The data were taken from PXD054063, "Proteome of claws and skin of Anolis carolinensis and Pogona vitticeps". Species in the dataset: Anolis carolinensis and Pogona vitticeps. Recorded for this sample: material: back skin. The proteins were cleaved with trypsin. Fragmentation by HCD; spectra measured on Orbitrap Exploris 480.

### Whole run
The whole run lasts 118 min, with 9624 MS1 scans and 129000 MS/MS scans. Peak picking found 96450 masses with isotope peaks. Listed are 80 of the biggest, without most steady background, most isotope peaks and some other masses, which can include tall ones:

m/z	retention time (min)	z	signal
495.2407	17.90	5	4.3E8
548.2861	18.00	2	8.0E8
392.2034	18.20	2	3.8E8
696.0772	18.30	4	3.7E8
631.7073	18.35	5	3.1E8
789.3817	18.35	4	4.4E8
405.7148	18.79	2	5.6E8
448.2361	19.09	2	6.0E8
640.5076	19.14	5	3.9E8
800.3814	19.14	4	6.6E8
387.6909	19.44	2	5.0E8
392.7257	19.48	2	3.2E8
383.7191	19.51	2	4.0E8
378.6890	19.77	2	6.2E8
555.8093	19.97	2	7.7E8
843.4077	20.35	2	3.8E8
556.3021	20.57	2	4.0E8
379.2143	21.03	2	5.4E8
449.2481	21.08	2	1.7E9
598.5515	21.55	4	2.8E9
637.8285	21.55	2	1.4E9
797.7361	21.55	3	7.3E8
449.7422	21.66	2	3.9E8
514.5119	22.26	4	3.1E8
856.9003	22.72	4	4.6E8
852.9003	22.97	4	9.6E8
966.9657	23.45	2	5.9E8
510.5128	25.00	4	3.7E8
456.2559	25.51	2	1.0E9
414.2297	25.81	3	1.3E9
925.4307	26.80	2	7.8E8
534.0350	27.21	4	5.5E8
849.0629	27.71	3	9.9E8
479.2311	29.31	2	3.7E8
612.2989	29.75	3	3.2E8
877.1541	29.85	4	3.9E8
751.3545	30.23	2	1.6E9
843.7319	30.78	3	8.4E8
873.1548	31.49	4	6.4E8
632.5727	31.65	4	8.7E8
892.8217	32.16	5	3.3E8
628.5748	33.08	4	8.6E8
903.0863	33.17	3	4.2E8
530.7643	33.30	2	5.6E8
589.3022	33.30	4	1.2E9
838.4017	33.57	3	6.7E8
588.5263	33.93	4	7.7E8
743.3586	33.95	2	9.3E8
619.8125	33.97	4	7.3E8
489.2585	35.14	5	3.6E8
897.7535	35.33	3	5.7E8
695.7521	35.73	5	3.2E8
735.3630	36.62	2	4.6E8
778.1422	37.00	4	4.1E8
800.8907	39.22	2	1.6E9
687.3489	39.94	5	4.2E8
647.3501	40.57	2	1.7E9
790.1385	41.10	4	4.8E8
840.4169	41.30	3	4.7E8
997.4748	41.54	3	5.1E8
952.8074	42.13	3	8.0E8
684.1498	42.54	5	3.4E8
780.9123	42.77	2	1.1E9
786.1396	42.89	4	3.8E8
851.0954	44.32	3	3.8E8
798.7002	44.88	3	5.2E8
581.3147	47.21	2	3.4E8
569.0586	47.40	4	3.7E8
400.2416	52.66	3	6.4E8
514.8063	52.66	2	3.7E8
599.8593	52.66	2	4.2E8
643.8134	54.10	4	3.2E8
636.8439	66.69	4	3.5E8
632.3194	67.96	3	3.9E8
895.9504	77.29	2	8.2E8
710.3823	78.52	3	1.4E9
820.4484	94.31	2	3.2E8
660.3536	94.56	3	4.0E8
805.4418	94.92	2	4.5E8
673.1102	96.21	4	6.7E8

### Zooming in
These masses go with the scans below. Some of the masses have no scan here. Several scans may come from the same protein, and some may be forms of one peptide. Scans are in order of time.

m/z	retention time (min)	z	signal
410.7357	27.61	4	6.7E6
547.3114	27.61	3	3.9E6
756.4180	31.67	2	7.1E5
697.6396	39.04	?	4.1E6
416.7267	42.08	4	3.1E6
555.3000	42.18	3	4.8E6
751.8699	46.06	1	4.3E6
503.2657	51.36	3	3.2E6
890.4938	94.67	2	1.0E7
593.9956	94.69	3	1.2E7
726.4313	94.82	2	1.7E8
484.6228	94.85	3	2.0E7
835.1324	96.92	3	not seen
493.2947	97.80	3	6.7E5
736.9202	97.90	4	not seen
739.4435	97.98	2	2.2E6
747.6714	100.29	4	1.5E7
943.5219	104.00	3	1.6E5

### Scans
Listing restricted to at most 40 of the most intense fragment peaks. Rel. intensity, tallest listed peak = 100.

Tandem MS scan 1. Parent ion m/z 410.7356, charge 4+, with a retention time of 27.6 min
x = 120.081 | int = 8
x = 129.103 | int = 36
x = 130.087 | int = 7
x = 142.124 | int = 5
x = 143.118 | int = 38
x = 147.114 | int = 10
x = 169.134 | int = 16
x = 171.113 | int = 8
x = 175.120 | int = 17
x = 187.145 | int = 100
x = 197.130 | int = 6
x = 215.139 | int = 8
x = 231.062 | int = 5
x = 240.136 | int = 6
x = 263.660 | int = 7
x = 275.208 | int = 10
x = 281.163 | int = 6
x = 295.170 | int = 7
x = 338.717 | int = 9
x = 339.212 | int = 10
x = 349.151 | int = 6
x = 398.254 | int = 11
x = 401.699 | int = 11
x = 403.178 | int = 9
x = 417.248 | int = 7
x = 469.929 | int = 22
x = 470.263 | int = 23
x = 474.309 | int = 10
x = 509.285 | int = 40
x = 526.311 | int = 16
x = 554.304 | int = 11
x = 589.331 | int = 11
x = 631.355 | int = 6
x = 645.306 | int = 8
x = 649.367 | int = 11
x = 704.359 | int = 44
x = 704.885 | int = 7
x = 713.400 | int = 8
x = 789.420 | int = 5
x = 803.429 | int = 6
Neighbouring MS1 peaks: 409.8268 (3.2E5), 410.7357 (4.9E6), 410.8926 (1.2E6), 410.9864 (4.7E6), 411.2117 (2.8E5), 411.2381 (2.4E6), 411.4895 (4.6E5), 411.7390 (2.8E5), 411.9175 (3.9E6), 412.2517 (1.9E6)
Peak labels:
129.10 → y1-H2O
130.09 → y1-NH3
147.11 → y1
187.15 → a2
197.13 → b2-H2O
215.14 → b2
231.06 → internal DD
275.21 → y2
295.17 → y5^2+
398.25 → internal QLR
474.31 → y4
526.31 → internal QLRQ
589.33 → y5
649.37 → y11^2+
704.36 → y6
704.89 → y12-NH3^2+
713.40 → y12^2+
803.43 → y7
Putative peptide: TIQLRQPVDDAQKK - almost certain

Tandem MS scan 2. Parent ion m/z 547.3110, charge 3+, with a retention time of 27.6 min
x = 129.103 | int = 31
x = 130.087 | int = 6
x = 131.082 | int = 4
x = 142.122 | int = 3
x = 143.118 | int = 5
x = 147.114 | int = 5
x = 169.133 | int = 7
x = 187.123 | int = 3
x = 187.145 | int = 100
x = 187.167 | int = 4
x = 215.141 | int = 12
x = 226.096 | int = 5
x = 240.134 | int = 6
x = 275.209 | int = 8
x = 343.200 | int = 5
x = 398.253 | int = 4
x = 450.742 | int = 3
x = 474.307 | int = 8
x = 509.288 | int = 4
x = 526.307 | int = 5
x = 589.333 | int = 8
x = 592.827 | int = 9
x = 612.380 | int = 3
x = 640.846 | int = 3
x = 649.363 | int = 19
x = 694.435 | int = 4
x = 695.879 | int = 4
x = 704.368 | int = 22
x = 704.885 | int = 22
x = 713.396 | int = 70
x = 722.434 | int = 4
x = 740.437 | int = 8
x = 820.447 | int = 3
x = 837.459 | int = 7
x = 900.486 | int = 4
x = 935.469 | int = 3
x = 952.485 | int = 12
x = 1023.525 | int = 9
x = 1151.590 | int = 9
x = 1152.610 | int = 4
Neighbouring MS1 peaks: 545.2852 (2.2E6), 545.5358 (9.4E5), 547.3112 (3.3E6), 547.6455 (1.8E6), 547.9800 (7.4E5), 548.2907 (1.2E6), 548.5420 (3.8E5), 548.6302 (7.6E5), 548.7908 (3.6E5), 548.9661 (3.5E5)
The same neutral mass as scan 1, in a different charge state and at about the same time. Shared peaks include scan 1's b2, y1, y2, y4, y5, y6, y11^2+ and y12^2+.
Peak labels:
129.10 → y1-H2O
130.09 → y1-NH3
147.11 → y1
187.15 → a2
215.14 → b2
275.21 → y2
343.20 → b3
398.25 → internal QLR
450.74 → y8^2+
474.31 → y4
526.31 → b9^2+
589.33 → y5
592.83 → y10^2+
612.38 → b5
640.85 → y11-NH3^2+
649.36 → y11^2+
704.37 → y6
704.89 → y12-NH3^2+
713.40 → y12^2+
722.43 → b6-H2O
740.44 → b6
900.49 → y8
Putative peptide: TIQLRQPVDDAQKK - almost certain

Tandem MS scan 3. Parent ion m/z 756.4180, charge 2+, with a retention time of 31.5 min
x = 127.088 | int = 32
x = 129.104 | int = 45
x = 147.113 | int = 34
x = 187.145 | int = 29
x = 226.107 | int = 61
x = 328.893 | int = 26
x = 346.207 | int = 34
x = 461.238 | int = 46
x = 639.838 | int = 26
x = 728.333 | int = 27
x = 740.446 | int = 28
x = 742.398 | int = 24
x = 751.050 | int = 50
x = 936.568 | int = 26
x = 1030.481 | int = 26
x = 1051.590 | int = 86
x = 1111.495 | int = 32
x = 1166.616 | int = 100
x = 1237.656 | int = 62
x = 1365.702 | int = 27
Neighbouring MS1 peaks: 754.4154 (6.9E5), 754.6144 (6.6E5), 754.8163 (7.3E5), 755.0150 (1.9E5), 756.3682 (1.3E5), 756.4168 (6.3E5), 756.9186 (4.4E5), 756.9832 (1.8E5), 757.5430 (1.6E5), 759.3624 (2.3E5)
Compared with scan 2, this peptide measures about 128.09 Da lighter. The peaks in common include scan 2's b6 and y1. Shifted by that mass: scan 2's y5 to 461.24 (y4 here).
Peak labels:
129.10 → y1-H2O
147.11 → y1
187.15 → a2
346.21 → y3
461.24 → y4
740.45 → b6
936.57 → b8
1051.59 → b9
1166.62 → b10
1237.66 → b11
1365.70 → b12
Putative peptide: TIQLRQPVDDAQK - almost certain

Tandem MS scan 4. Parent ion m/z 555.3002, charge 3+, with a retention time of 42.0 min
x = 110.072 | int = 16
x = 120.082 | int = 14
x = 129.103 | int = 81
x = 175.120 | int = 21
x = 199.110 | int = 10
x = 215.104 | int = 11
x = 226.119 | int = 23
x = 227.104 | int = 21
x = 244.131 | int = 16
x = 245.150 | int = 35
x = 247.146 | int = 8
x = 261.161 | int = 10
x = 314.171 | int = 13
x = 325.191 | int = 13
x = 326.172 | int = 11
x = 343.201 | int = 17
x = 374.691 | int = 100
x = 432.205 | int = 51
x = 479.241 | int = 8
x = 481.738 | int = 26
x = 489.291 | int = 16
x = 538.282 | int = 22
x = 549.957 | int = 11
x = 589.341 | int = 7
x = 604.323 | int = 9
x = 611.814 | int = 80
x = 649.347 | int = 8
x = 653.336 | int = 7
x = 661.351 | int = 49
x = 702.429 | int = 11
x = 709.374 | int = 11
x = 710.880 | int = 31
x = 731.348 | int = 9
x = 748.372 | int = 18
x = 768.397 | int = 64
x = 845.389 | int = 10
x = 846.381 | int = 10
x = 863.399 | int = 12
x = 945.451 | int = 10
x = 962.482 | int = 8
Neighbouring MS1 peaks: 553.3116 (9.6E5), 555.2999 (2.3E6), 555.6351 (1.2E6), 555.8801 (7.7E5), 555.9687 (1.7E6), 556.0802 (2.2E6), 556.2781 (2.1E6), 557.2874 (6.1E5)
Peak labels:
120.08 → immonium F
175.12 → y1
215.10 → internal DV
226.12 → b2-H2O
227.10 → b2-NH3
244.13 → b2
245.15 → y4^2+
247.15 → internal VF
261.16 → internal FL
314.17 → internal DVV
325.19 → b3-H2O
326.17 → b3-NH3
343.20 → b3
374.69 → y7^2+
432.21 → y8^2+
481.74 → y9^2+
489.29 → y4
538.28 → y10^2+
589.34 → b5
604.32 → y5
611.81 → y11^2+
661.35 → y12^2+
702.43 → b6
710.88 → y13^2+
731.35 → y7-NH3
748.37 → y7
768.40 → y14^2+
845.39 → y8-H2O
846.38 → y8-NH3
863.40 → y8
945.45 → y9-NH3
962.48 → y9
Putative peptide: KDVVFLVDGSDGTRR - almost certain

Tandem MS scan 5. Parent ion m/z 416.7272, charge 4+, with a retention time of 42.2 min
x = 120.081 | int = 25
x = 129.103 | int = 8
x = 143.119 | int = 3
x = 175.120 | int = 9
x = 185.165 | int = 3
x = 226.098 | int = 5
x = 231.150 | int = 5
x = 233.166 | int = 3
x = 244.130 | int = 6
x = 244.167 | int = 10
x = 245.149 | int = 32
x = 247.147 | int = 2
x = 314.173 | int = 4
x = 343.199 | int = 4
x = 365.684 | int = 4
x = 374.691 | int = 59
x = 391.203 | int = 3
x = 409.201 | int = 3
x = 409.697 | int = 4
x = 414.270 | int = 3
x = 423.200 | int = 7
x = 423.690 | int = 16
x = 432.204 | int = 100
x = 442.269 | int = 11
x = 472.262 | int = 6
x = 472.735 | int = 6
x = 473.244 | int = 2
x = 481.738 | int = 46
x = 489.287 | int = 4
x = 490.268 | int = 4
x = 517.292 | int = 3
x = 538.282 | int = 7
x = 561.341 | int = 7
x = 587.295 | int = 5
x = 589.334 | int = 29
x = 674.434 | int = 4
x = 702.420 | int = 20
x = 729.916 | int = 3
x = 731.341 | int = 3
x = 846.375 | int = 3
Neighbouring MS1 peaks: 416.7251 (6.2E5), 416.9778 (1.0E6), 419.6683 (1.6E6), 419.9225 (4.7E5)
Same neutral mass as scan 4, in a different charge state and at about the same time. Recurring here: that scan's b6, y1, y4, y4^2+, y7^2+, y8^2+, y9^2+ and y10^2+.
Peak labels:
120.08 → immonium F
175.12 → y1
244.13 → b2
245.15 → y4^2+
247.15 → internal VF
314.17 → internal DVV
343.20 → b3
365.68 → y7-H2O^2+
374.69 → y7^2+
414.27 → a4
423.20 → y8-H2O^2+
423.69 → y8-NH3^2+
432.20 → y8^2+
442.27 → b4
472.26 → y4-NH3
472.74 → y9-H2O^2+
481.74 → y9^2+
489.29 → y4
538.28 → y10^2+
561.34 → a5
587.30 → y5-NH3
589.33 → b5
702.42 → b6
731.34 → y7-NH3
846.38 → y8-NH3
Putative peptide: KDVVFLVDGSDGTRR - almost certain

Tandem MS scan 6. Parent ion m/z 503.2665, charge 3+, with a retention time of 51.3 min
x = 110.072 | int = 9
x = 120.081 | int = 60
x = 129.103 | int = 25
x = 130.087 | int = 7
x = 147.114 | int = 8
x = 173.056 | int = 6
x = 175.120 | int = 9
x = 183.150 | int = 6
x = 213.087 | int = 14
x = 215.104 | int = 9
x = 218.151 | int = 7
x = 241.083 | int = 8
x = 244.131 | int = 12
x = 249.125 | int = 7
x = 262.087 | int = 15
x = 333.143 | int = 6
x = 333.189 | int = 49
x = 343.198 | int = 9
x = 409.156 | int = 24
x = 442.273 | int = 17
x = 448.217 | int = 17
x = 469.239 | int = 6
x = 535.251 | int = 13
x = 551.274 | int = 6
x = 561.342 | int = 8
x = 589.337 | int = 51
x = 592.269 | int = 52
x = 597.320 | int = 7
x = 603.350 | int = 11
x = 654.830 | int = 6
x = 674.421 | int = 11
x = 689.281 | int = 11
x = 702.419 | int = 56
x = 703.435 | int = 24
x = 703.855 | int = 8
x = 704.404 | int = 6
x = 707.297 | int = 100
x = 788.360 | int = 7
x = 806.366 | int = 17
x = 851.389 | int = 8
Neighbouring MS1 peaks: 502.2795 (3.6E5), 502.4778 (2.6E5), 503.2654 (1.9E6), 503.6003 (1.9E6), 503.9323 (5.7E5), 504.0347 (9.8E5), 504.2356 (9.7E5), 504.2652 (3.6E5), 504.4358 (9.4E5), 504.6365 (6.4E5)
Against scan 4, this peptide measures about 156.10 Da lighter. Shared peaks include that scan's b2, b3, b5, b6 and y1. Moved by the same mass: that scan's y4 to 333.19 (y3 here), y5 to 448.22 (y4 here), y7 to 592.27 (y6 here), y8 to 707.30 (y7 here), y9 to 806.37 (y8 here).
Peak labels:
120.08 → immonium F
173.06 → internal DG
175.12 → y1
215.10 → internal DV
244.13 → b2
333.19 → y3
343.20 → b3
448.22 → y4
535.25 → y5
561.34 → a5
589.34 → b5
592.27 → y6
689.28 → y7-H2O
702.42 → b6
707.30 → y7
788.36 → y8-H2O
806.37 → y8
Putative peptide: KDVVFLVDGSDGTR - almost certain

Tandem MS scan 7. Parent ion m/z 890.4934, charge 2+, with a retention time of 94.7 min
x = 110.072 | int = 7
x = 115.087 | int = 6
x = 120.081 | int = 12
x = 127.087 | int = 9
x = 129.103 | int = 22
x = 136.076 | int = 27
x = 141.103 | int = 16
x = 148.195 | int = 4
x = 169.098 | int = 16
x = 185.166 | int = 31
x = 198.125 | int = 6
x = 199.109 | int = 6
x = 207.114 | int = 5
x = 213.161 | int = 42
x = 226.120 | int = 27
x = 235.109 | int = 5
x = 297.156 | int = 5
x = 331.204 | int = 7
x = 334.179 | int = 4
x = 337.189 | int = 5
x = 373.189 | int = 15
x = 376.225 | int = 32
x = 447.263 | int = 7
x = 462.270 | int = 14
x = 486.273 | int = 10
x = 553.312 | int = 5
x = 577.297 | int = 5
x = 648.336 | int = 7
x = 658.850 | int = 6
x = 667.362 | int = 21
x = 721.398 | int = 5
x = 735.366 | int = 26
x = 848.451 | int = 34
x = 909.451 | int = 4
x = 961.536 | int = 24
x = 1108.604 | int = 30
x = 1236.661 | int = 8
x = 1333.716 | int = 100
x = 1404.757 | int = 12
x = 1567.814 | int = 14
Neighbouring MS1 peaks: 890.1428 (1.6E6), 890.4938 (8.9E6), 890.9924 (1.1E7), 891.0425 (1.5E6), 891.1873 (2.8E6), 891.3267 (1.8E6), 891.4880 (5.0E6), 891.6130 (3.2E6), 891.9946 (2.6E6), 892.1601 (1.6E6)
Peak labels:
120.08 → immonium F
136.08 → immonium Y
141.10 → internal AP-CO
169.10 → internal AP
185.17 → a2
198.13 → internal PQ-CO
207.11 → internal YA-CO
213.16 → b2
226.12 → internal PQ
235.11 → internal YA
297.16 → internal APQ
334.18 → internal VYA
373.19 → internal PQF
376.23 → b3
447.26 → b4
462.27 → y4
486.27 → internal PQFI
577.30 → y5
648.34 → y6
658.85 → y12-NH3^2+
667.36 → y12^2+
735.37 → y7
848.45 → y8
961.54 → y9
1108.60 → y10
1236.66 → y11
1333.72 → y12
1404.76 → y13
1567.81 → y14
Putative peptide: IVYAPQFILSADSLSR - almost certain

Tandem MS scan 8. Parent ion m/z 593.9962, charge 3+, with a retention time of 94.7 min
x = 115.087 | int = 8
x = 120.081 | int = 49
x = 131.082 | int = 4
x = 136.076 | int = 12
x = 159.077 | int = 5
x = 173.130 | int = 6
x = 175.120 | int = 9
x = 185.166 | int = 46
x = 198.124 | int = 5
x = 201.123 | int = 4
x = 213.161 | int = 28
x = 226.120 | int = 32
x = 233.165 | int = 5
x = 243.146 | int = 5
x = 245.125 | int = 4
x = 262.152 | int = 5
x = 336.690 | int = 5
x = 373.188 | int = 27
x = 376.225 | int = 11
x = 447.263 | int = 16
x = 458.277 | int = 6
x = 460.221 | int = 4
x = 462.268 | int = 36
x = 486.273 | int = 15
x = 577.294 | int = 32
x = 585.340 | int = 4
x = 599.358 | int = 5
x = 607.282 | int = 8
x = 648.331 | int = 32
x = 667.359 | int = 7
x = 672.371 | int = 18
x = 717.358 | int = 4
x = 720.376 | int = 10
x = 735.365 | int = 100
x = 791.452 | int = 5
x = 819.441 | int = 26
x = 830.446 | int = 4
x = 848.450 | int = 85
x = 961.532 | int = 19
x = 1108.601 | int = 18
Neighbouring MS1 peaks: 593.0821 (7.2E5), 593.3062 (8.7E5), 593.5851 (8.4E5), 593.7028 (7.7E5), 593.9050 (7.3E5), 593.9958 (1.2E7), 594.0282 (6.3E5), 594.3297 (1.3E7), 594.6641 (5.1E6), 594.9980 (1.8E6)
Same neutral mass as scan 7, in a different charge state and at about the same time. Recurring here: scan 7's y4, y5, y6, y7, y8, y9, y10 and y12^2+.
Peak labels:
120.08 → immonium F
131.08 → internal SA-CO
136.08 → immonium Y
159.08 → internal SA
173.13 → internal LS-CO
175.12 → y1
185.17 → a2
198.12 → internal PQ-CO
201.12 → internal LS
213.16 → b2
226.12 → internal PQ
245.13 → y2-NH3
262.15 → y2
373.19 → internal PQF
376.23 → b3
447.26 → b4
460.22 → internal YAPQ
462.27 → y4
486.27 → internal PQFI
577.29 → y5
599.36 → internal PQFIL
648.33 → y6
667.36 → y12^2+
672.37 → b6
717.36 → y7-H2O
735.37 → y7
791.45 → a7
819.44 → b7
830.45 → y8-H2O
848.45 → y8
961.53 → y9
1108.60 → y10
Putative peptide: IVYAPQFILSADSLSR - almost certain

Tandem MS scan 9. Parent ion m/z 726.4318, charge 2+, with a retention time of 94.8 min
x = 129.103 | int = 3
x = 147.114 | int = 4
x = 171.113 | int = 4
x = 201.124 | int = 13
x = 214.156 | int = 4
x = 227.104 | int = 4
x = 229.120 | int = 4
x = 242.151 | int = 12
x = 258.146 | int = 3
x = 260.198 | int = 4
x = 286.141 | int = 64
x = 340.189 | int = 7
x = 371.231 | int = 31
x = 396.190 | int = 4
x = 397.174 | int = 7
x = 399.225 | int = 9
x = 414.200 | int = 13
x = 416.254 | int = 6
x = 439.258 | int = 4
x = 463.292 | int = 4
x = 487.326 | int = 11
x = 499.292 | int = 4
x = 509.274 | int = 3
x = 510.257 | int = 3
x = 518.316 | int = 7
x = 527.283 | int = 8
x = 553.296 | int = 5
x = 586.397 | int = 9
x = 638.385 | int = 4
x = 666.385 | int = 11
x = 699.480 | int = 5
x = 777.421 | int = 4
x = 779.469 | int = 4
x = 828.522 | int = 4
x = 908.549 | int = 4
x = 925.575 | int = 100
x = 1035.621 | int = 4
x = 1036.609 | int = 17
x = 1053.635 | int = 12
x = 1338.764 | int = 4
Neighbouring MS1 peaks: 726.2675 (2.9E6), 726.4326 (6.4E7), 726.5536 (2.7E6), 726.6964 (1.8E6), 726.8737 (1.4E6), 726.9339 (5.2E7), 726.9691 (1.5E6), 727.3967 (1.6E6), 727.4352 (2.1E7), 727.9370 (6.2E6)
Peak labels:
129.10 → y1-H2O
147.11 → y1
171.11 → b2
201.12 → internal DI-CO
214.16 → internal IQ-CO
227.10 → internal PE
229.12 → internal DI
242.15 → internal IQ
258.15 → a3
260.20 → y2
286.14 → b3
340.19 → internal PEI
371.23 → a4
399.23 → b4
414.20 → internal GDIQ
439.26 → internal PEIV
463.29 → y8^2+
487.33 → y4
499.29 → a5
509.27 → b5-H2O
510.26 → b5-NH3
518.32 → y9-H2O^2+
527.28 → b5
586.40 → y5
666.39 → internal PEIVNL
699.48 → y6
828.52 → y7
908.55 → y8-NH3
925.58 → y8
1035.62 → y9-H2O
1036.61 → y9-NH3
1053.64 → y9
1338.76 → y12
Putative peptide: IGDIQPEIVNLLK - almost certain

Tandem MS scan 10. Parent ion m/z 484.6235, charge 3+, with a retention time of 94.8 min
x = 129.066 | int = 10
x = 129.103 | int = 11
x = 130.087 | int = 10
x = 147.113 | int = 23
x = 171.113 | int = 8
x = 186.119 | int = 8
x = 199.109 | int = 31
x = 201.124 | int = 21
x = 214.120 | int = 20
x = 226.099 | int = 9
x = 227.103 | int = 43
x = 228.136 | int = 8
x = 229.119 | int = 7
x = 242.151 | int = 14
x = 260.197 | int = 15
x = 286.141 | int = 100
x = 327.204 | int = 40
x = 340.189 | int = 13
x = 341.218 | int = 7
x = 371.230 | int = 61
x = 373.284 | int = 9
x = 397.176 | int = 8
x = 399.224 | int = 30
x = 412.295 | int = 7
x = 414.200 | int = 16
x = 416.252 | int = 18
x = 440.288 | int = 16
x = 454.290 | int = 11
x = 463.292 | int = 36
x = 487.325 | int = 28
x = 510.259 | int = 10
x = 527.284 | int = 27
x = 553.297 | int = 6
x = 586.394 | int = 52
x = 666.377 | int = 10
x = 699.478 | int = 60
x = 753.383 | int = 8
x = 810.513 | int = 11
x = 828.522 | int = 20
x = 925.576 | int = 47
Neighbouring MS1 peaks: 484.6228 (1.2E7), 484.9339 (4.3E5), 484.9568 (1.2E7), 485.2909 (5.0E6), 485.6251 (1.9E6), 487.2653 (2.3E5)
The same neutral mass as scan 9, in a different charge state and at about the same time. The peaks in common include scan 9's y1, y2, y4, y5, y6, y7, y8 and y8^2+.
Peak labels:
129.10 → y1-H2O
130.09 → y1-NH3
147.11 → y1
171.11 → b2
199.11 → internal PE-CO
201.12 → internal DI-CO
214.12 → internal VN
227.10 → internal PE
228.14 → internal NL
229.12 → internal DI
242.15 → internal IQ
260.20 → y2
286.14 → b3
327.20 → internal IVN
340.19 → internal PEI
341.22 → internal NLL
371.23 → a4
373.28 → y3
399.22 → b4
414.20 → internal GDIQ
440.29 → internal IVNL
454.29 → y8-H2O^2+
463.29 → y8^2+
487.33 → y4
510.26 → b5-NH3
527.28 → b5
553.30 → internal PEIVN
586.39 → y5
699.48 → y6
753.38 → b7
810.51 → y7-H2O
828.52 → y7
925.58 → y8
Putative peptide: IGDIQPEIVNLLK - almost certain

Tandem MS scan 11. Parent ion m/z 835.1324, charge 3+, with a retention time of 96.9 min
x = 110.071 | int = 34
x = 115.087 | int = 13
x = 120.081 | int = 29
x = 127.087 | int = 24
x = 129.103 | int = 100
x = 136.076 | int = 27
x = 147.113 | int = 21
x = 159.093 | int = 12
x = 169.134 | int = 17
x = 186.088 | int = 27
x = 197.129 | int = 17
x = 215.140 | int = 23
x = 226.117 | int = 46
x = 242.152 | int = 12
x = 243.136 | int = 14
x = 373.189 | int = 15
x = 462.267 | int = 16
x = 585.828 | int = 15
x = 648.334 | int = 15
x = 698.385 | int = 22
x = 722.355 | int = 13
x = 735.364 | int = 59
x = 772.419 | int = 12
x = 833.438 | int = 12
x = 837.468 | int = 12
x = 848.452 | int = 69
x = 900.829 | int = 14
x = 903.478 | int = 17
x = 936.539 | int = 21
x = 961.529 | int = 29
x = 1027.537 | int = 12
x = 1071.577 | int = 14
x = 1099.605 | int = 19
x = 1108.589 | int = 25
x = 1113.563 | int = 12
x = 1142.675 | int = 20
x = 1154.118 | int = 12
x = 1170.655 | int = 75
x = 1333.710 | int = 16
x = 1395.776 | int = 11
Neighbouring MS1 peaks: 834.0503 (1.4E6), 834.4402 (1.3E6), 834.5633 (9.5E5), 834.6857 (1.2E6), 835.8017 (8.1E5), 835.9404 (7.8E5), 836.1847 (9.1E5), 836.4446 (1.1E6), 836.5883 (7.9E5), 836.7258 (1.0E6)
Relative to scan 7, this peptide measures about 723.40 Da heavier. Recurring here: that scan's y4, y6, y7, y8, y9, y10 and y12. Moved by the same mass: that scan's b3 to 1099.61 (b9 here), b4 to 1170.66 (b10 here).
Peak labels:
120.08 → immonium F
136.08 → immonium Y
169.13 → a2
197.13 → b2
226.12 → internal PQ
373.19 → internal PQF
462.27 → y4
585.83 → b10^2+
648.33 → y6
698.39 → b12^2+
735.36 → y7
837.47 → b7
848.45 → y8
936.54 → b8
961.53 → y9
1099.61 → b9
1108.59 → y10
1154.12 → y20^2+
1170.66 → b10
1333.71 → y12
1395.78 → b12
Putative peptide: PVELERIVYAPQFILSADSLSR - almost certain

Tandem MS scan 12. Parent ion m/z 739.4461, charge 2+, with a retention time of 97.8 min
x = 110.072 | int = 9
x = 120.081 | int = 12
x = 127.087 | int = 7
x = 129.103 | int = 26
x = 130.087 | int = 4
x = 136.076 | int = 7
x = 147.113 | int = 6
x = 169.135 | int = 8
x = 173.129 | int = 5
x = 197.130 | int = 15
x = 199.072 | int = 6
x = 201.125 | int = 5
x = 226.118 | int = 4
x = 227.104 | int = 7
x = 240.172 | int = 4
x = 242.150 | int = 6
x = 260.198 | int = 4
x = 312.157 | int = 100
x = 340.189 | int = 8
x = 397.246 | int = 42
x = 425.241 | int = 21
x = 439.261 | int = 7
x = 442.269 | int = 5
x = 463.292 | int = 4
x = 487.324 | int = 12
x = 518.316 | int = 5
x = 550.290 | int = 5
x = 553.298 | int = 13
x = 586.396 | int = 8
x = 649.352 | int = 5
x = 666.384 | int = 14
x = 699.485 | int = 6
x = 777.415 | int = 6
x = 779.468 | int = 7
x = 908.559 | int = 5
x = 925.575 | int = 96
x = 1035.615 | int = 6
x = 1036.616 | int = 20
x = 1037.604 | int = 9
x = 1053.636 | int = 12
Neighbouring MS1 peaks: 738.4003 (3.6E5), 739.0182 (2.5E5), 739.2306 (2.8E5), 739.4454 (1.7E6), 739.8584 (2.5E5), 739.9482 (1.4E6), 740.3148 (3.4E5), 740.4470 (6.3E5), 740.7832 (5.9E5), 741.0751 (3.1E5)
Against scan 9, this peptide measures about 26.03 Da heavier. Recurring here: scan 9's y1, y2, y4, y5, y6, y8, y8^2+ and y9. Shifted by that mass: that scan's b5 to 553.30.
Peak labels:
129.10 → y1-H2O
130.09 → y1-NH3
147.11 → y1
169.14 → a2
197.13 → b2
226.12 → internal QP
227.10 → internal PE
242.15 → internal IQ
260.20 → y2
312.16 → b3
340.19 → internal PEI
397.25 → a4
425.24 → b4
463.29 → y8^2+
487.32 → y4
518.32 → y9-H2O^2+
553.30 → b5
586.40 → y5
666.38 → internal PEIVNL
699.49 → y6
925.58 → y8
1035.62 → y9-H2O
1036.62 → y9-NH3
1053.64 → y9
Putative peptide: (+26)-IGDIQPEIVNLLK - highly likely

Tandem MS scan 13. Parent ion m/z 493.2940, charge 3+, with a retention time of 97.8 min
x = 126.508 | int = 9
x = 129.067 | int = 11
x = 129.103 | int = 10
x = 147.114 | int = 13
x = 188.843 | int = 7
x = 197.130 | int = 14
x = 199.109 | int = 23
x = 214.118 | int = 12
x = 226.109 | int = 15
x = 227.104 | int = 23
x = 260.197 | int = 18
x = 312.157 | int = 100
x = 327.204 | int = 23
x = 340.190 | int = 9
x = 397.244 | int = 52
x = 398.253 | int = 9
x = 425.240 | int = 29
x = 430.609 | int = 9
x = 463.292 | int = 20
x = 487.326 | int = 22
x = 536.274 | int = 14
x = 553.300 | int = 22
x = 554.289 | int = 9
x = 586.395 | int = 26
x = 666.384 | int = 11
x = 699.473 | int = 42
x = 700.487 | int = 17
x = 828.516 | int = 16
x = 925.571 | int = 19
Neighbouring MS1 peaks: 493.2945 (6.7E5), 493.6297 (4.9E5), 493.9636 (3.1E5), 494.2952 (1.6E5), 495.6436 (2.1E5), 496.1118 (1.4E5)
Same neutral mass as scan 12, at another charge and at about the same time. Shared peaks include scan 12's b5, y1, y2, y4, y5, y6, y8 and y8^2+.
Peak labels:
129.10 → y1-H2O
147.11 → y1
197.13 → b2
199.11 → internal PE-CO
214.12 → internal VN
227.10 → internal PE
260.20 → y2
312.16 → b3
327.20 → internal IVN
340.19 → internal PEI
397.24 → a4
425.24 → b4
463.29 → y8^2+
487.33 → y4
536.27 → b5-NH3
553.30 → b5
586.40 → y5
666.38 → internal PEIVNL
699.47 → y6
828.52 → y7
925.57 → y8
Putative peptide: (+26)-IGDIQPEIVNLLK - highly likely

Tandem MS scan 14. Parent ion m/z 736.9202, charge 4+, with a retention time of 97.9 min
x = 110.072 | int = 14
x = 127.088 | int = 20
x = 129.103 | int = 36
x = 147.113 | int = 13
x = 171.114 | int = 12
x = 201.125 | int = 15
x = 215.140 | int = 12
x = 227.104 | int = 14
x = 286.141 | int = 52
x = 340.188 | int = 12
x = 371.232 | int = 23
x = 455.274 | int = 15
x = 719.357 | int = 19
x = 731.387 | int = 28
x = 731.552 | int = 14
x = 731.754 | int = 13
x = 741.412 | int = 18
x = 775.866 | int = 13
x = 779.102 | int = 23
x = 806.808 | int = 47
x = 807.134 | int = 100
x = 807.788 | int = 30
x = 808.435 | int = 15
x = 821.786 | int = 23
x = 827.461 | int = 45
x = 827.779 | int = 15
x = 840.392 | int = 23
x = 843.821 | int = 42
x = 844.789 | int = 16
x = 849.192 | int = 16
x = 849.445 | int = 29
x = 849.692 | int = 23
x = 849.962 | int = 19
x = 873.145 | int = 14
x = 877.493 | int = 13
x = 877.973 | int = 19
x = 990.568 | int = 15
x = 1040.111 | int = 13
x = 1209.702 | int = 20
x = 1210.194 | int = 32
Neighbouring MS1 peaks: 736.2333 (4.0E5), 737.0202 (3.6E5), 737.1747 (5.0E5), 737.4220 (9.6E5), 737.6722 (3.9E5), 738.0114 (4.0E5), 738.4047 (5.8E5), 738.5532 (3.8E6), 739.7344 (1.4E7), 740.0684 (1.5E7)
Compared with scan 9, this peptide measures about 1492.80 Da heavier. Recurring here: that scan's b2, b3 and y1. Moved by the same mass, divided by the ion's charge: that scan's y8^2+ to 1209.70 (y21^2+ here).
Peak labels:
129.10 → y1-H2O
147.11 → y1
171.11 → b2
286.14 → b3
340.19 → internal PEI
806.81 → y21^3+
849.45 → b8-NH3
990.57 → y17^2+
1040.11 → y18^2+
1209.70 → y21^2+
1210.19 → y21^2+ 13C
Putative peptide: IGDIQPEIVNLLKTIQLRQPVDDAQK - about even

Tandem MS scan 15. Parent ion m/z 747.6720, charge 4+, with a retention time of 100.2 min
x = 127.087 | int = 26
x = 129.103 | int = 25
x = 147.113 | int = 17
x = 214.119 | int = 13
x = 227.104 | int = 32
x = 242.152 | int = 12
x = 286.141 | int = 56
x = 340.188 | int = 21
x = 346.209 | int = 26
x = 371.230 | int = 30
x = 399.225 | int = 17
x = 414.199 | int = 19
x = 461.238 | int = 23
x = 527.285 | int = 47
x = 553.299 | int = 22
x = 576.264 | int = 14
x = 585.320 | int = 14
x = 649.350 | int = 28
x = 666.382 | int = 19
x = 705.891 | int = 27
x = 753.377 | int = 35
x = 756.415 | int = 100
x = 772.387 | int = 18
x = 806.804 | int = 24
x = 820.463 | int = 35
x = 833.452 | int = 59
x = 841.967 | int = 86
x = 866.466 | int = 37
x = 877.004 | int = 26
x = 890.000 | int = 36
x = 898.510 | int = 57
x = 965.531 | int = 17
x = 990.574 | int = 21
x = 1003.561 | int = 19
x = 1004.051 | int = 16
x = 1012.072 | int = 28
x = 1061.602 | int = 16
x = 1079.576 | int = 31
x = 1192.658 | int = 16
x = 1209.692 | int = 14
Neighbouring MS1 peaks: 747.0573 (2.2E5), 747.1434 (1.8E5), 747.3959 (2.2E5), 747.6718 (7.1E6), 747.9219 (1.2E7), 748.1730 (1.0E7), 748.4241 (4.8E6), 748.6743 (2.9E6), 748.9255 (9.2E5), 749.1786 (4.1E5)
Relative to scan 3, this peptide measures about 1475.84 Da heavier. Shared peaks include that scan's y1, y3 and y4.
Peak labels:
129.10 → y1-H2O
147.11 → y1
214.12 → internal VN
227.10 → internal PE
242.15 → internal IQ
286.14 → b3
340.19 → internal PEI
346.21 → y3
371.23 → a4
399.23 → b4
414.20 → internal GDIQ
461.24 → y4
527.29 → b5
553.30 → internal PEIVN
576.26 → y5
585.32 → y10^2+
649.35 → y11^2+
666.38 → internal PEIVNL
705.89 → y12^2+
753.38 → b7
756.42 → y13^2+
772.39 → y7
833.45 → y14-NH3^2+
841.97 → y14^2+
866.47 → b8
890.00 → y15-NH3^2+
898.51 → y15^2+
965.53 → b9
1003.56 → y17-NH3^2+
1012.07 → y17^2+
1061.60 → y18^2+
1079.58 → b10
1192.66 → b11
Putative peptide: IGDIQPEIVNLLK(carb)TIQLRQPVDDAQK - highly likely

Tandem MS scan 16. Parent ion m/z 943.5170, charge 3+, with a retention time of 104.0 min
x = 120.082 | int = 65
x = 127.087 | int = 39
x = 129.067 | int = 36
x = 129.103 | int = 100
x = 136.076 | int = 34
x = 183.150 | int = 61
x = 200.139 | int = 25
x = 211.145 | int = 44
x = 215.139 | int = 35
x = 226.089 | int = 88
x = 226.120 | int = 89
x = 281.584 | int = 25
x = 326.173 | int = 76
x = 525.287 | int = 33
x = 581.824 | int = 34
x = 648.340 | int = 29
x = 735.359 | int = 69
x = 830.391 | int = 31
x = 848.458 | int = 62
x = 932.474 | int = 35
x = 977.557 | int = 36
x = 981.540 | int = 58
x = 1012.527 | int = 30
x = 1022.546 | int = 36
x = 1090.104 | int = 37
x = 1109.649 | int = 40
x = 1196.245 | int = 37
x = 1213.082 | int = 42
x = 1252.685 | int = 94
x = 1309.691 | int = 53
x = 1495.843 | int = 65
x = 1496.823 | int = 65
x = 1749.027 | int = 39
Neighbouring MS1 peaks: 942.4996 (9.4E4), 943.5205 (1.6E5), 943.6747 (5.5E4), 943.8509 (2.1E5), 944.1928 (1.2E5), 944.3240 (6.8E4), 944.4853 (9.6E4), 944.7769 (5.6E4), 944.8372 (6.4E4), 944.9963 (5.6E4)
Peak labels:
120.08 → immonium F
136.08 → immonium Y
183.15 → a2
211.15 → b2
326.17 → b3
525.29 → b9^2+
581.82 → b10^2+
648.34 → y6
735.36 → y7
848.46 → y8
1309.69 → y23^2+
1495.84 → b13
Putative peptide: (+26)-IADPVELERIVYAPQFILSADSLSR - less likely

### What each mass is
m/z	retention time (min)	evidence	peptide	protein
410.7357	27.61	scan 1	TIQLRQPVDDAQKK	COL6A3
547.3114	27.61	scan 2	TIQLRQPVDDAQKK	COL6A3
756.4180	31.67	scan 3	TIQLRQPVDDAQK	COL6A3
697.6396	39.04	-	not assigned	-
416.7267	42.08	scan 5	KDVVFLVDGSDGTRR	COL6A3
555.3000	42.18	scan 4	KDVVFLVDGSDGTRR	COL6A3
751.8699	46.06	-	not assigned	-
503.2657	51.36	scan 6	KDVVFLVDGSDGTR	COL6A3
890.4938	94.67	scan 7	IVYAPQFILSADSLSR	COL6A3
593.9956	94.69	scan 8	IVYAPQFILSADSLSR	COL6A3
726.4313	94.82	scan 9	IGDIQPEIVNLLK	COL6A3
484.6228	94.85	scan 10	IGDIQPEIVNLLK	COL6A3
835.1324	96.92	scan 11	PVELERIVYAPQFILSADSLSR	COL6A3
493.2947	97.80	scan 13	(+26)-IGDIQPEIVNLLK	COL6A3
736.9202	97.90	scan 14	IGDIQPEIVNLLKTIQLRQPVDDAQK (uncertain)	COL6A3, if the peptide is right
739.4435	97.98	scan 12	(+26)-IGDIQPEIVNLLK	COL6A3
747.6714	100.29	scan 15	IGDIQPEIVNLLK(carb)TIQLRQPVDDAQK	COL6A3
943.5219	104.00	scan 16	(+26)-IADPVELERIVYAPQFILSADSLSR (only a guess)	COL6A3, if the peptide is right

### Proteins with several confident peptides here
- Scans 1, 2, 3, 4, 5, 6, 7, 8, 9, 10, 11, 12, 13 and 15: 8 peptides of Collagen alpha-3(VI) chain isoform X2 (COL6A3, A0A6J0UD58). These scans cover residues 985-1047 of its 3058 residues. Scans 14 and 16 may belong here too.